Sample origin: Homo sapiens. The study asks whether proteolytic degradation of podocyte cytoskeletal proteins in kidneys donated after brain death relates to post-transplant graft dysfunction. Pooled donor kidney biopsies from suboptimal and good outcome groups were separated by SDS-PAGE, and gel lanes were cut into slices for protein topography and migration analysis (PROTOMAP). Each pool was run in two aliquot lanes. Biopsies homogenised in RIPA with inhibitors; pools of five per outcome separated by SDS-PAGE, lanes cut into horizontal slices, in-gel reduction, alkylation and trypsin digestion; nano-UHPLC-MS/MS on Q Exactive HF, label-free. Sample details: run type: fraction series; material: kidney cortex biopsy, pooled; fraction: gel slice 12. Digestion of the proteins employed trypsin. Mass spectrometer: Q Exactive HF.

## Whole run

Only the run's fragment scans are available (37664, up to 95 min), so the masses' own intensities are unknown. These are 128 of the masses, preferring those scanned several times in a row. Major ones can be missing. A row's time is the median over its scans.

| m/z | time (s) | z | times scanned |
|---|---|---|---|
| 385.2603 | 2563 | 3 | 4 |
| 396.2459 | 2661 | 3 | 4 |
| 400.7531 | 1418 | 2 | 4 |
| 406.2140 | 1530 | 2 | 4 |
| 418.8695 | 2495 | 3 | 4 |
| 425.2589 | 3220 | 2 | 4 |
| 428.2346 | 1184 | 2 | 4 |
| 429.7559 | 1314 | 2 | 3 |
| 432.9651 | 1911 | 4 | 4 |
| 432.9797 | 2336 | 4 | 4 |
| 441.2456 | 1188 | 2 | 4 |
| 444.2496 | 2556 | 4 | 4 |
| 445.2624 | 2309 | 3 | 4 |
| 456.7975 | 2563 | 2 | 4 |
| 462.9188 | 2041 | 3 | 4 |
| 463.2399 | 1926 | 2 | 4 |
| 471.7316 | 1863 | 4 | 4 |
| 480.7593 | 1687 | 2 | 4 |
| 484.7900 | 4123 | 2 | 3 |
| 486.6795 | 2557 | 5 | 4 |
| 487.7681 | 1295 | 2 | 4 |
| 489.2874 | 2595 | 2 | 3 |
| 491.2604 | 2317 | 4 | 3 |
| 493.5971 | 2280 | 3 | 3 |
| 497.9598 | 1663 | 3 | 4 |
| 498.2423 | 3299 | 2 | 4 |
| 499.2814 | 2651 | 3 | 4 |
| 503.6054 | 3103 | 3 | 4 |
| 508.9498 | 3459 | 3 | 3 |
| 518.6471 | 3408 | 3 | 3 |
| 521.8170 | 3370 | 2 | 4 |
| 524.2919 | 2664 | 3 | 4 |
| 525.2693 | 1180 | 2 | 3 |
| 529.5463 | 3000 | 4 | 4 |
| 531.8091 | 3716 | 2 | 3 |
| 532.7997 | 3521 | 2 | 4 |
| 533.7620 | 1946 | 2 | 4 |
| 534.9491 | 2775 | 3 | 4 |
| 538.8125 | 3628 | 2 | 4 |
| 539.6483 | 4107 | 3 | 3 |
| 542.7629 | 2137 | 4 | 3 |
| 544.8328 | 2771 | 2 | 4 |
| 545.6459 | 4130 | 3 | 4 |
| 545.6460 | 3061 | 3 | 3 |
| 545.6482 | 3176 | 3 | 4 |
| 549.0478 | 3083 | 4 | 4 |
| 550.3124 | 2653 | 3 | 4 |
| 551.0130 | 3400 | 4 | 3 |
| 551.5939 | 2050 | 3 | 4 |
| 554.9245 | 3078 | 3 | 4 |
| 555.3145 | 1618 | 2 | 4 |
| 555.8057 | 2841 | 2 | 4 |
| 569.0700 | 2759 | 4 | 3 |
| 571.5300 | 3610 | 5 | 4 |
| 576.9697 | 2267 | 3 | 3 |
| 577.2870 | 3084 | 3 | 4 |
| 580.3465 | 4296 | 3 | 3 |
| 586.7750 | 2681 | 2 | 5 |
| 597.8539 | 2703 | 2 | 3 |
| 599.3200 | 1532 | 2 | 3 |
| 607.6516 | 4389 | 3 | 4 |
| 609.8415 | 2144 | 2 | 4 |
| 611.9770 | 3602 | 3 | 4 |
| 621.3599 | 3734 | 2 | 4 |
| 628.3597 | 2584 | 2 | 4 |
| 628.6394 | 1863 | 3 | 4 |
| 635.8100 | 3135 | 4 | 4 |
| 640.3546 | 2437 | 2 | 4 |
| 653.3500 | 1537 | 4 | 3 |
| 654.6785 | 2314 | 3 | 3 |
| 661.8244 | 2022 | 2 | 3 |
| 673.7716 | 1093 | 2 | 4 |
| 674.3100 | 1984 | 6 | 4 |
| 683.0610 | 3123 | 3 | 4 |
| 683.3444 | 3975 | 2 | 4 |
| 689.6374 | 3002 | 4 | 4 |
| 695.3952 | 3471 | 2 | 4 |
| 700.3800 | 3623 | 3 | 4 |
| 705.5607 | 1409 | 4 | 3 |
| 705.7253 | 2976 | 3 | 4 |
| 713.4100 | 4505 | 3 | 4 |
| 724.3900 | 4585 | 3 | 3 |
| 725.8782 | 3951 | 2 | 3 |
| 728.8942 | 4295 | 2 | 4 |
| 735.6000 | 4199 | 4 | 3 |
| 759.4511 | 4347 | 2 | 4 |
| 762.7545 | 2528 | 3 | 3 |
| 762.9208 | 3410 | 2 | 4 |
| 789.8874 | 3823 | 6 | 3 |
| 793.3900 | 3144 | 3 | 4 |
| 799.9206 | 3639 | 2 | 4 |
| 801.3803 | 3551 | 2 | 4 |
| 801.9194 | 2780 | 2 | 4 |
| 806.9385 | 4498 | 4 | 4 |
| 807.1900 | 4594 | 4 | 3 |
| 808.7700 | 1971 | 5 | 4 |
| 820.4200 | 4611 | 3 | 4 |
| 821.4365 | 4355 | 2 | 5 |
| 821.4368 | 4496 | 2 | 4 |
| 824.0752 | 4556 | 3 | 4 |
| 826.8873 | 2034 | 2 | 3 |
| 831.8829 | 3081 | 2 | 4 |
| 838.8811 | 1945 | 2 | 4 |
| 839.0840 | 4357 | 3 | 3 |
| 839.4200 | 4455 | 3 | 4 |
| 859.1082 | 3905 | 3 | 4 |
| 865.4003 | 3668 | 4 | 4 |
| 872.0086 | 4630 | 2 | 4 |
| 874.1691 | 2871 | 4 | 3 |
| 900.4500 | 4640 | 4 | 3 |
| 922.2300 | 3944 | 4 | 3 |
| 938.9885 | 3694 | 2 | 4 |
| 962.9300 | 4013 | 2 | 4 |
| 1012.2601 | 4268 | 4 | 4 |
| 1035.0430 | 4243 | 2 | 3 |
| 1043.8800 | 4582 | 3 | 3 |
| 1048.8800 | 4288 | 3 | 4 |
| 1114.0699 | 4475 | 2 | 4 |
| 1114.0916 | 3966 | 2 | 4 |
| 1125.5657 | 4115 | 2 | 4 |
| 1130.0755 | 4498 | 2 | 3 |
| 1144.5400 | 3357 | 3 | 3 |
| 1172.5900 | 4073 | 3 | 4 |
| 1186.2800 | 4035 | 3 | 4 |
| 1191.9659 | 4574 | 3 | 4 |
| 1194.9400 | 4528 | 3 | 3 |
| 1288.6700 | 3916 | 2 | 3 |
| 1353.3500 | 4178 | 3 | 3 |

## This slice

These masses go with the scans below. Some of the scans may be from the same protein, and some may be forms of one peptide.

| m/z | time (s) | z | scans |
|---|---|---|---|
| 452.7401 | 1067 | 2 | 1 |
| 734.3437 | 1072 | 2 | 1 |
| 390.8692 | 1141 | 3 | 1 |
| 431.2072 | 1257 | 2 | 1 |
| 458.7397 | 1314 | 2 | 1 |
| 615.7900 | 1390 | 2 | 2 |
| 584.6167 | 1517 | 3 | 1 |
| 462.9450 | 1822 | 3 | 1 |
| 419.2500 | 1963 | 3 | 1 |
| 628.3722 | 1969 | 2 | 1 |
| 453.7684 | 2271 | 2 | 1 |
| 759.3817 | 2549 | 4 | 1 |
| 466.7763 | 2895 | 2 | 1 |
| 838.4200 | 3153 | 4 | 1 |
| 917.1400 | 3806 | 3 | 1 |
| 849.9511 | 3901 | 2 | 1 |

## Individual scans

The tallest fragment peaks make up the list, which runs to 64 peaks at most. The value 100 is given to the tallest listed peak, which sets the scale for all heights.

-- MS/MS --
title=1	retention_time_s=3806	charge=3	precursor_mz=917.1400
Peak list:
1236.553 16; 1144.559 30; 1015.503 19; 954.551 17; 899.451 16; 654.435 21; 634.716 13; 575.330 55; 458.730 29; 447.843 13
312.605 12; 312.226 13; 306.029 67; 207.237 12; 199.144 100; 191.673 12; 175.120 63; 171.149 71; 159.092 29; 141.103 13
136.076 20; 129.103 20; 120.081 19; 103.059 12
Peak annotations: 175.120 is y1+, 575.330 is y5+, 458.730 is y8++, 1015.503 is y9+, 1144.559 is y10+, 199.144 is b2+, 312.226 is b3+, 171.149 is a2+, 120.081 is immonium F, 136.076 is immonium Y, 159.092 is immonium W
Rank 1: VVLWGSDYSKLQEVEVPEDFGPVR picked at isotope +1
Posterior probability: 90%
From: Echinoderm microtubule-associated protein-like 2 (EML2, O95834)

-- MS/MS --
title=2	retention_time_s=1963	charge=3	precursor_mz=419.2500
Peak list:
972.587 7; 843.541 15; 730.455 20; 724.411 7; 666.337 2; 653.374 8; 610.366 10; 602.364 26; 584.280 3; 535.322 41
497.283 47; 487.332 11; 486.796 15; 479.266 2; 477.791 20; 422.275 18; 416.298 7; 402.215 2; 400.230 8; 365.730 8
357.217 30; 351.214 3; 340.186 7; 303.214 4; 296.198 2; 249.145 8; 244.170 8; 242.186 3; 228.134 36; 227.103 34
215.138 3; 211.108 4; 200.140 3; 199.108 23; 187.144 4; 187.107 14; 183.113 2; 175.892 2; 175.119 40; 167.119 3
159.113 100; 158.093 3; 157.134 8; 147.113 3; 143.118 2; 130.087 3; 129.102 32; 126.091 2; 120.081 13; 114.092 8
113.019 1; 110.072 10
Peak annotations: 175.119 is y1+, 303.214 is y2+, 416.298 is y3+, 487.332 is y4+, 244.170 is y4++, 602.364 is y5+, 730.455 is y6+, 365.730 is y6++, 843.541 is y7+, 422.275 is y7++, 972.587 is y8+, 486.796 is y8++, 535.322 is y9++, 187.107 is b2+, 158.093 is y1-NH3+, 200.140 is y3-NH3++, 357.217 is y6-NH3++, 477.791 is y8-H2O++, 159.113 is a2+, 199.108 is int. PE-CO, 227.103 is int. PE, 242.186 is int. LK, 340.186 is int. PEL
Rank 1: SVPELKDALKR
Posterior probability: 99%
From: Ubiquitin carboxyl-terminal hydrolase 14 (USP14, P54578)

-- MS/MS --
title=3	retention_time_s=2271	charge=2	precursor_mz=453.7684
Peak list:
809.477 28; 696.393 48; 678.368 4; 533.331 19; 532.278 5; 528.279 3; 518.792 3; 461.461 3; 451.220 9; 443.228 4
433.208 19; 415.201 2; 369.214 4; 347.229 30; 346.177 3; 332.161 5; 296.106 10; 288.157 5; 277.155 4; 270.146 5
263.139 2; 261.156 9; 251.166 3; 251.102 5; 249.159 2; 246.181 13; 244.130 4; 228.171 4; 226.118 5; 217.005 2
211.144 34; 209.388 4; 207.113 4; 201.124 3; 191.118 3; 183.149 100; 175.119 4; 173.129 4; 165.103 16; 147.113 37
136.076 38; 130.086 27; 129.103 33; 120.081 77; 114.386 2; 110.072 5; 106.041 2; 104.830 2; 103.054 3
Peak annotations: 147.113 is y1+, 246.181 is y2+, 347.229 is y3+, 533.331 is y5+, 696.393 is y6+, 809.477 is y7+, 211.144 is b2+, 129.103 is y1-H2O+, 130.086 is y1-NH3+, 228.171 is y2-H2O+, 443.228 is b4-H2O+, 183.149 is a2+, 173.129 is int. VT-CO, 201.124 is int. VT, 249.159 is int. LY-CO, 251.102 is int. YS, 270.146 is int. SVT-H2O, 277.155 is int. LY, 288.157 is int. SVT, 451.220 is int. YSVT, 136.076 is immonium Y
Rank 1: PLYSVTVK
Posterior probability: 99%
From: Ubiquitin carboxyl-terminal hydrolase 14 (USP14, P54578)

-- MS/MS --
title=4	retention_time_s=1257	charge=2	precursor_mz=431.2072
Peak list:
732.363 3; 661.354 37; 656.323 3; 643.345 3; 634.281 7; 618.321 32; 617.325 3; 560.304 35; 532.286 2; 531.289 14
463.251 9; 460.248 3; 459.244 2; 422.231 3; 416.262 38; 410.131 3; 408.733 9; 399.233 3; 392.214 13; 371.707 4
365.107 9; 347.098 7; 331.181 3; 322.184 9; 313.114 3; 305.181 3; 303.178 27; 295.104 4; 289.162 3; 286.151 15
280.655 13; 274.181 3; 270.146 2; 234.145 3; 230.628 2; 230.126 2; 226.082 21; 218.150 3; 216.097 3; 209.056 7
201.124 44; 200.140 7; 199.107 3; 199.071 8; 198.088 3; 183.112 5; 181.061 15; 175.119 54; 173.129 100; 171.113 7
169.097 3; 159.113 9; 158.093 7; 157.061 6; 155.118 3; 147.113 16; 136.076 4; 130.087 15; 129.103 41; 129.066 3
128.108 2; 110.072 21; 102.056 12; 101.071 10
Peak annotations: 175.119 is y1+, 303.178 is y2+, 416.262 is y3+, 531.289 is y4+, 618.321 is y5+, 732.363 is y6+, 158.093 is y1-NH3+, 286.151 is y2-NH3+, 399.233 is y3-NH3+, 226.082 is b2-H2O+, 313.114 is b3-H2O+, 102.056 is a1+, 216.097 is a2+, 101.071 is immonium Q
Rank 1: ENSDLQR
Posterior probability: 99%
From: Plasmalemma vesicle-associated protein (PLVAP, Q9BX97)
Looks chimeric with: TVTPASSAK (2+, m/z 431.24): 147.113 is y1+, 201.124 is b2+, 218.150 is y2+, 305.181 is y3+, 392.214 is y4+, 463.251 is y5+, 560.304 is y6+, 661.354 is y7+

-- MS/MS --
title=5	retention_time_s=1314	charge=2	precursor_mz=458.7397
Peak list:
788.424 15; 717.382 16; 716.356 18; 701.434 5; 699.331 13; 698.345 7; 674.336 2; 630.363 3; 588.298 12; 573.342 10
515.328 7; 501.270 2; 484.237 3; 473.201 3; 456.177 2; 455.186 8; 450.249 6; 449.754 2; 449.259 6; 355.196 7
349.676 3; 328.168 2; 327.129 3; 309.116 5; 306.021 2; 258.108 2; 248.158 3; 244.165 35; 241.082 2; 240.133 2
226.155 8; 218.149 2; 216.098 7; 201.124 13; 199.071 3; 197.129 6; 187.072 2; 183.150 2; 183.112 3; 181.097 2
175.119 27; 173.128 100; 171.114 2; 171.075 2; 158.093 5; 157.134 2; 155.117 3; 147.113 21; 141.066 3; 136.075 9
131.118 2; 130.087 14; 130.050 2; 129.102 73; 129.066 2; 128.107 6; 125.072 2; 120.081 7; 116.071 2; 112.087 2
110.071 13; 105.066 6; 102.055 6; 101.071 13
Peak annotations: 147.113 is y1+, 244.165 is y2+, 501.270 is y4+, 588.298 is y5+, 716.356 is y6+, 201.124 is b2+, 129.102 is y1-H2O+, 130.087 is y1-NH3+, 226.155 is y2-H2O+, 355.196 is y3-H2O+, 484.237 is y4-NH3+, 698.345 is y6-H2O+, 699.331 is y6-NH3+, 349.676 is y6-H2O++, 183.112 is b2-H2O+, 173.128 is a2+, 216.098 is int. QS, 258.108 is int. QE, 473.201 is int. QSQE, 101.071 is immonium Q, 102.055 is immonium E
Rank 1: SIQSQEPK
Posterior probability: 99%
From: b(0,+)-type amino acid transporter 1 (SLC7A9, P82251)

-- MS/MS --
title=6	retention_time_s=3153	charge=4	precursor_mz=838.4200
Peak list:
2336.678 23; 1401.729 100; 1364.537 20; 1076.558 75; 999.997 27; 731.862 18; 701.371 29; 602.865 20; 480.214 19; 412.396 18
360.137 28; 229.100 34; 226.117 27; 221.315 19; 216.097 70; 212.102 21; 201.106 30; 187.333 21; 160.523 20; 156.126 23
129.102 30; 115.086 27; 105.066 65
Peak annotations: 1076.558 is y9+, 1401.729 is y12+, 701.371 is y12++, 216.097 is b2+
Rank 1: SQPMMPVSRPM[+15.9949]GPVPNPQPIDPASLEEFKR picked at isotope +2
Posterior probability: 20%
Alternatives: SQPMM[+15.9949]PVSRPMGPVPNPQPIDPASLEEFKR picked at isotope +2 (20%); SQPM[+15.9949]MPVSRPMGPVPNPQPIDPASLEEFKR picked at isotope +2 (15%)
From: Plasmalemma vesicle-associated protein (PLVAP, Q9BX97), if the peptide is right

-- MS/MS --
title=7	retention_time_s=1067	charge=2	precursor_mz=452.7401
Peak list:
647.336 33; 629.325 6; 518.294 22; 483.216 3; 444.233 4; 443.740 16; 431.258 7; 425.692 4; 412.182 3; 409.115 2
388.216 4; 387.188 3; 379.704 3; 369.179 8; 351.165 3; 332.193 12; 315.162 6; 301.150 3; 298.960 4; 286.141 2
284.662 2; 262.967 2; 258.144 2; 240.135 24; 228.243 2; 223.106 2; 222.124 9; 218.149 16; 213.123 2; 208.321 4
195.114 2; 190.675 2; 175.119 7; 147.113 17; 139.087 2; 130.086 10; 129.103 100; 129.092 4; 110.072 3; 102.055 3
Peak annotations: 147.113 is y1+, 218.149 is y2+, 332.193 is y3+, 431.258 is y4+, 518.294 is y5+, 647.336 is y6+, 388.216 is y7++, 258.144 is b2+, 387.188 is b3+, 129.103 is y1-H2O+, 130.086 is y1-NH3+, 315.162 is y3-NH3+, 629.325 is y6-H2O+, 379.704 is y7-NH3++, 240.135 is b2-H2O+, 369.179 is b3-H2O+, 102.055 is a1+, 443.740 is precursor-H2O++, 301.150 is int. SVN
Rank 1: EKESVNAK
Posterior probability: 99%
From: Ubiquitin carboxyl-terminal hydrolase 14 (USP14, P54578)

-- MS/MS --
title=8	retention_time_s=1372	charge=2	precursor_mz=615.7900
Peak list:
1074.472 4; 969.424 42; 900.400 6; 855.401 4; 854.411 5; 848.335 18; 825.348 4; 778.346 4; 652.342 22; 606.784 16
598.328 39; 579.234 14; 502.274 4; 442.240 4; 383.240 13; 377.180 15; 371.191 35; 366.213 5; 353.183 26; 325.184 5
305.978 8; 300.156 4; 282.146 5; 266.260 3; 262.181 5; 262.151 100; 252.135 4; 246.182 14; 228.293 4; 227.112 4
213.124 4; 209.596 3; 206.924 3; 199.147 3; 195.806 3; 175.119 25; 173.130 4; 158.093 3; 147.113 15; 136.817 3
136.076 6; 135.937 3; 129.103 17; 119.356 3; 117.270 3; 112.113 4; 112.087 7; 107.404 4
Peak annotations: 175.119 is y1+, 262.151 is y2+, 377.180 is y3+, 579.234 is y5+, 848.335 is y8+, 383.240 is b3+, 652.342 is b6+, 854.411 is b8+, 969.424 is b9+, 158.093 is y1-NH3+, 366.213 is b3-NH3+, 112.113 is a1+, 199.147 is a2+, 606.784 is precursor-H2O++, 112.087 is immonium R-NH3
Rank 1: [+26.0157]-ISRPGDSDDSR
Posterior probability: 85%
From: Heterogeneous nuclear ribonucleoprotein L (HNRNPL, P14866)

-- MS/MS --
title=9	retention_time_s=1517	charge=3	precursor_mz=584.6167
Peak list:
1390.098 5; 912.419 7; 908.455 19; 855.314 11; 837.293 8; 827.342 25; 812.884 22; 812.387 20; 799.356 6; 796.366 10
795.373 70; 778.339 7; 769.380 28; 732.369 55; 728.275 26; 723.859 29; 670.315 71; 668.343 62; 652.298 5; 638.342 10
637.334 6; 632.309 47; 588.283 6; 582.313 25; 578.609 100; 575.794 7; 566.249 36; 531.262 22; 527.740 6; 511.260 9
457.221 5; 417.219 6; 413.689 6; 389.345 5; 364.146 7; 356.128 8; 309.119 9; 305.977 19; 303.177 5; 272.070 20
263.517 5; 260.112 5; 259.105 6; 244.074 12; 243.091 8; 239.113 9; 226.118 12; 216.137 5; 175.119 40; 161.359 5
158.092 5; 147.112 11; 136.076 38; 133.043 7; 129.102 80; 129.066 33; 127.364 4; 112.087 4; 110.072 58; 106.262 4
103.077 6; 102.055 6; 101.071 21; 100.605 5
Peak annotations: 175.119 is y1+, 303.177 is y2+, 417.219 is y3+, 531.262 is y4+, 632.309 is y5+, 795.373 is y6+, 908.455 is y7+, 582.313 is y9++, 668.343 is y11++, 732.369 is y12++, 812.387 is y13++, 158.092 is y1-NH3+, 778.339 is y6-NH3+, 723.859 is y12-NH3++, 272.070 is b2-NH3+, 728.275 is b6-NH3+, 364.146 is b6-H2O++, 827.342 is b7-NH3+, 101.071 is a1+, 578.609 is precursor-H2O+++, 112.087 is immonium R-NH3, 133.043 is immonium C(cam), 136.076 is immonium Y, 812.884 is y13++ isotope
Rank 1: QC[+57.0215]QGDRVIYTNNQR
Posterior probability: 90%
From: Plasmalemma vesicle-associated protein (PLVAP, Q9BX97)

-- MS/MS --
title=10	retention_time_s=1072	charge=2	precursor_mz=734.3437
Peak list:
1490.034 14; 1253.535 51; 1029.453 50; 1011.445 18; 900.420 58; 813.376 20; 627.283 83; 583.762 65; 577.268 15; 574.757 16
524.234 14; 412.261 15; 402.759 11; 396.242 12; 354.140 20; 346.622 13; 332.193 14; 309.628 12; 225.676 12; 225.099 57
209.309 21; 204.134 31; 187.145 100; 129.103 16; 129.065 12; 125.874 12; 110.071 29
Peak annotations: 204.134 is y2+, 332.193 is y3+, 813.376 is y8+, 900.420 is y9+, 1029.453 is y10+, 583.762 is y11++, 1253.535 is y12+, 627.283 is y12++, 129.103 is y1-H2O+, 1011.445 is y10-H2O+, 574.757 is y11-H2O++, 524.234 is b10-H2O++, 187.145 is a2+, 225.099 is int. SH, 354.140 is int. SHE, 110.071 is immonium H
Rank 1: TISHESGEHSAQGK
Posterior probability: 99%
From: Endomucin (EMCN, Q9ULC0)

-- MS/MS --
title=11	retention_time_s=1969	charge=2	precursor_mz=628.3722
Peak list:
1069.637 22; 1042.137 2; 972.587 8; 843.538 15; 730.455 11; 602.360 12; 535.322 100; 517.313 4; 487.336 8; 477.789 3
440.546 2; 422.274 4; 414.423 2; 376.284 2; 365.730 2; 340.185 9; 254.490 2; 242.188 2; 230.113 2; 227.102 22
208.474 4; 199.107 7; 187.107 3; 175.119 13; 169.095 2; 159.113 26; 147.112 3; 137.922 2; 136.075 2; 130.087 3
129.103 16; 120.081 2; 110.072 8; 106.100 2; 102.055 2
Same neutral mass as scan 2, at another charge and at about the same time. The peaks in common include that scan's y4+, y5+, y6+, y6++, y7+, y7++, y8+ and y9++.
Peak annotations: 175.119 is y1+, 487.336 is y4+, 602.360 is y5+, 730.455 is y6+, 365.730 is y6++, 843.538 is y7+, 422.274 is y7++, 972.587 is y8+, 1069.637 is y9+, 535.322 is y9++, 187.107 is b2+, 477.789 is y8-H2O++, 169.095 is b2-H2O+, 159.113 is a2+, 199.107 is int. PE-CO, 227.102 is int. PE, 242.188 is int. LK, 340.185 is int. PEL, 102.055 is immonium E
Rank 1: SVPELKDALKR
Posterior probability: 99%
From: Ubiquitin carboxyl-terminal hydrolase 14 (USP14, P54578)

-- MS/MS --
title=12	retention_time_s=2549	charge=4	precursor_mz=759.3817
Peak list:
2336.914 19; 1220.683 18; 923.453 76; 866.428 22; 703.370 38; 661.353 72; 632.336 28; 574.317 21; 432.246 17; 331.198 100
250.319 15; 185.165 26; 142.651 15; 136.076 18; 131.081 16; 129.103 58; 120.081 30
Peak annotations: 331.198 is y3+, 432.246 is y4+, 574.317 is y6+, 661.353 is y7+, 129.103 is y1-H2O+, 185.165 is a2+
Rank 1: VLQQKLEAIEDDSVKETDSSSASAATPSK
Posterior probability: 60%
From: Ubiquitin carboxyl-terminal hydrolase 14 (USP14, P54578), if the peptide is right

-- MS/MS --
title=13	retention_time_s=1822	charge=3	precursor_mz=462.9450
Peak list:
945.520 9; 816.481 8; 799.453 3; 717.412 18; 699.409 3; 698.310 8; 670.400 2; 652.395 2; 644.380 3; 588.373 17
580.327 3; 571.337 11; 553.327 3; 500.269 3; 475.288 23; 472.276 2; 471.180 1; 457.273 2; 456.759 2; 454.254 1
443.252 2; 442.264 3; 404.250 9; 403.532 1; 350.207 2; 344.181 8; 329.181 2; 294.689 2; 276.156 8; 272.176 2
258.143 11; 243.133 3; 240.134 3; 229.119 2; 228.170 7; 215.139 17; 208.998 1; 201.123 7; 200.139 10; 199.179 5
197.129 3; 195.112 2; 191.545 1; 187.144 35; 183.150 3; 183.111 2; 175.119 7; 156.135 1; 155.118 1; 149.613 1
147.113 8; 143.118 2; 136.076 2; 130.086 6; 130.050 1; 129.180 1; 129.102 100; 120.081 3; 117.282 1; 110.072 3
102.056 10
Peak annotations: 147.113 is y1+, 276.156 is y2+, 404.250 is y3+, 475.288 is y4+, 588.373 is y5+, 294.689 is y5++, 717.412 is y6+, 816.481 is y7+, 945.520 is y8+, 580.327 is y10++, 644.380 is y11++, 228.170 is b2+, 571.337 is b5+, 799.453 is b7+, 129.102 is y1-H2O+, 130.086 is y1-NH3+, 258.143 is y2-H2O+, 699.409 is y6-H2O+, 350.207 is y6-H2O++, 553.327 is b5-H2O+, 652.395 is b6-H2O+, 457.273 is precursor-NH3+++, 329.181 is int. AKE, 344.181 is int. TLE, 442.264 is int. EIAK, 443.252 is int. TLEV, 472.276 is int. KTLE, 102.056 is immonium E
Rank 1: VKTLEVEIAKEK
Posterior probability: 99%
From: Plasmalemma vesicle-associated protein (PLVAP, Q9BX97)

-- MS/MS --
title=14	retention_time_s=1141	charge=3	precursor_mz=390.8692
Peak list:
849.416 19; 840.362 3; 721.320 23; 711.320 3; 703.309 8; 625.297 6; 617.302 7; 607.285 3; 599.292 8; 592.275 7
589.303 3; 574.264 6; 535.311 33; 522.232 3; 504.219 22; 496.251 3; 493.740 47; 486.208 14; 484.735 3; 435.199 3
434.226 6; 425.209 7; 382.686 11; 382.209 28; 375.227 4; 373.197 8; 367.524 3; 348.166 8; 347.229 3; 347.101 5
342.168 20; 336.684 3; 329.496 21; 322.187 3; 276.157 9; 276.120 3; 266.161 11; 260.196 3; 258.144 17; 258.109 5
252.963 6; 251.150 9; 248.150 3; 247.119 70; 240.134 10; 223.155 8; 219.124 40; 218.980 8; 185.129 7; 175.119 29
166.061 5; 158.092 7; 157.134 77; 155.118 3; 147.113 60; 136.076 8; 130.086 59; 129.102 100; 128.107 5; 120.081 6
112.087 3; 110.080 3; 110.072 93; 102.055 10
Peak annotations: 147.113 is y1+, 276.157 is y2+, 375.227 is y3+, 592.275 is y5+, 721.320 is y6+, 849.416 is y7+, 425.209 is y7++, 493.740 is y8++, 329.496 is y8+++, 185.129 is b2+, 322.187 is b3+, 129.102 is y1-H2O+, 130.086 is y1-NH3+, 258.144 is y2-H2O+, 574.264 is y5-H2O+, 703.309 is y6-H2O+, 484.735 is y8-H2O++, 157.134 is a2+, 223.155 is int. IH-CO, 251.150 is int. IH, 266.161 is int. HK, 347.101 is int. EGC[+57.0215], 102.055 is immonium E, 110.072 is immonium H
Rank 1: AIHKEGC[+57.0215]VEK
Posterior probability: 99%
From: CD63 antigen (CD63, P08962)

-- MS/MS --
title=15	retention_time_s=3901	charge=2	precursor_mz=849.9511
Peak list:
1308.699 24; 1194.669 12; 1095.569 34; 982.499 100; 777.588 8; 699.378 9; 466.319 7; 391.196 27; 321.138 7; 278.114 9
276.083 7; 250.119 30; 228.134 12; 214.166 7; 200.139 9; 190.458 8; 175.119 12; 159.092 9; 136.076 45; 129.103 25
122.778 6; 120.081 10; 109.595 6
Peak annotations: 175.119 is y1+, 699.378 is y5+, 982.499 is y8+, 1095.569 is y9+, 1194.669 is y10+, 1308.699 is y11+, 278.114 is b2+, 391.196 is b3+, 250.119 is a2+, 200.139 is int. LN-CO, 228.134 is int. LN, 120.081 is immonium F, 136.076 is immonium Y
Rank 1: NYLNVLPGEFYITR
Posterior probability: 90%
From: Ferry endosomal RAB5 effector complex subunit 3 (FERRY3, Q9NQ89)

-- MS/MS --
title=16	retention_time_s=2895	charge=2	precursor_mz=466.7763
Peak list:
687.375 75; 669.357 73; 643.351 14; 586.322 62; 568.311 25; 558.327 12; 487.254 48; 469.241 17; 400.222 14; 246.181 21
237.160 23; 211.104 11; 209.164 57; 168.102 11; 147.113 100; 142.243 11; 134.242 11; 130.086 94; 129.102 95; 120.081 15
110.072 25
Against scan 3, this peptide measures about 26.02 Da heavier. The peaks in common include that scan's y1+ and y2+. Moved by the same mass: that scan's b2+ to 237.160.
Peak annotations: 147.113 is y1+, 246.181 is y2+, 237.160 is b2+, 400.222 is b3+, 487.254 is b4+, 586.322 is b5+, 687.375 is b6+, 129.102 is y1-H2O+, 130.086 is y1-NH3+, 469.241 is b4-H2O+, 568.311 is b5-H2O+, 669.357 is b6-H2O+, 209.164 is a2+, 558.327 is a5+
Rank 1: [+26.0157]-PLYSVTVK
Posterior probability: 90%
From: Ubiquitin carboxyl-terminal hydrolase 14 (USP14, P54578)

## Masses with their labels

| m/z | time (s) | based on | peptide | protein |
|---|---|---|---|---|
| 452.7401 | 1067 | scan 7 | EKESVNAK | USP14 |
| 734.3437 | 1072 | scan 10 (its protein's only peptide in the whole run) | TISHESGEHSAQGK | EMCN (rests on one peptide) |
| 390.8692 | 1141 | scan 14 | AIHKEGC[+57.0215]VEK | CD63 |
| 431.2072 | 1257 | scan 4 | ENSDLQR | PLVAP |
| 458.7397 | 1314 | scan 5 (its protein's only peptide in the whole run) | SIQSQEPK | SLC7A9 (rests on one peptide) |
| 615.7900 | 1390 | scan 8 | [+26.0157]-ISRPGDSDDSR | HNRNPL |
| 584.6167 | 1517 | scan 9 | QC[+57.0215]QGDRVIYTNNQR | PLVAP |
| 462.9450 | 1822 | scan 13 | VKTLEVEIAKEK | PLVAP |
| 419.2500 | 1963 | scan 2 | SVPELKDALKR | USP14 |
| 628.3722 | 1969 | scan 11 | SVPELKDALKR | USP14 |
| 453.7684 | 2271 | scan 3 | PLYSVTVK | USP14 |
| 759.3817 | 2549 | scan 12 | VLQQKLEAIEDDSVKETDSSSASAATPSK (uncertain) | USP14, if the peptide is right |
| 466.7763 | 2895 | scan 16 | [+26.0157]-PLYSVTVK | USP14 |
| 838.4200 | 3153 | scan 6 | SQPMMPVSRPM[+15.9949]GPVPNPQPIDPASLEEFKR picked at isotope +2 (only a guess) | PLVAP, if the peptide is right |
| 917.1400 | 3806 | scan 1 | VVLWGSDYSKLQEVEVPEDFGPVR picked at isotope +1 | EML2 |
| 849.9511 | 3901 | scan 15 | NYLNVLPGEFYITR | FERRY3 |

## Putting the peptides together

- Scans 2, 3, 7, 11 and 16: 3 peptides of Ubiquitin carboxyl-terminal hydrolase 14 (USP14, P54578). These scans cover residues 2-9, 125-135 and 335-342 of its 494 residues. Scan 12 may belong here too.
- Scans 4, 9 and 13: 3 peptides of Plasmalemma vesicle-associated protein (PLVAP, Q9BX97). These scans cover residues 118-131, 165-176 and 300-306 of its 442 residues. Scan 6 may belong here too.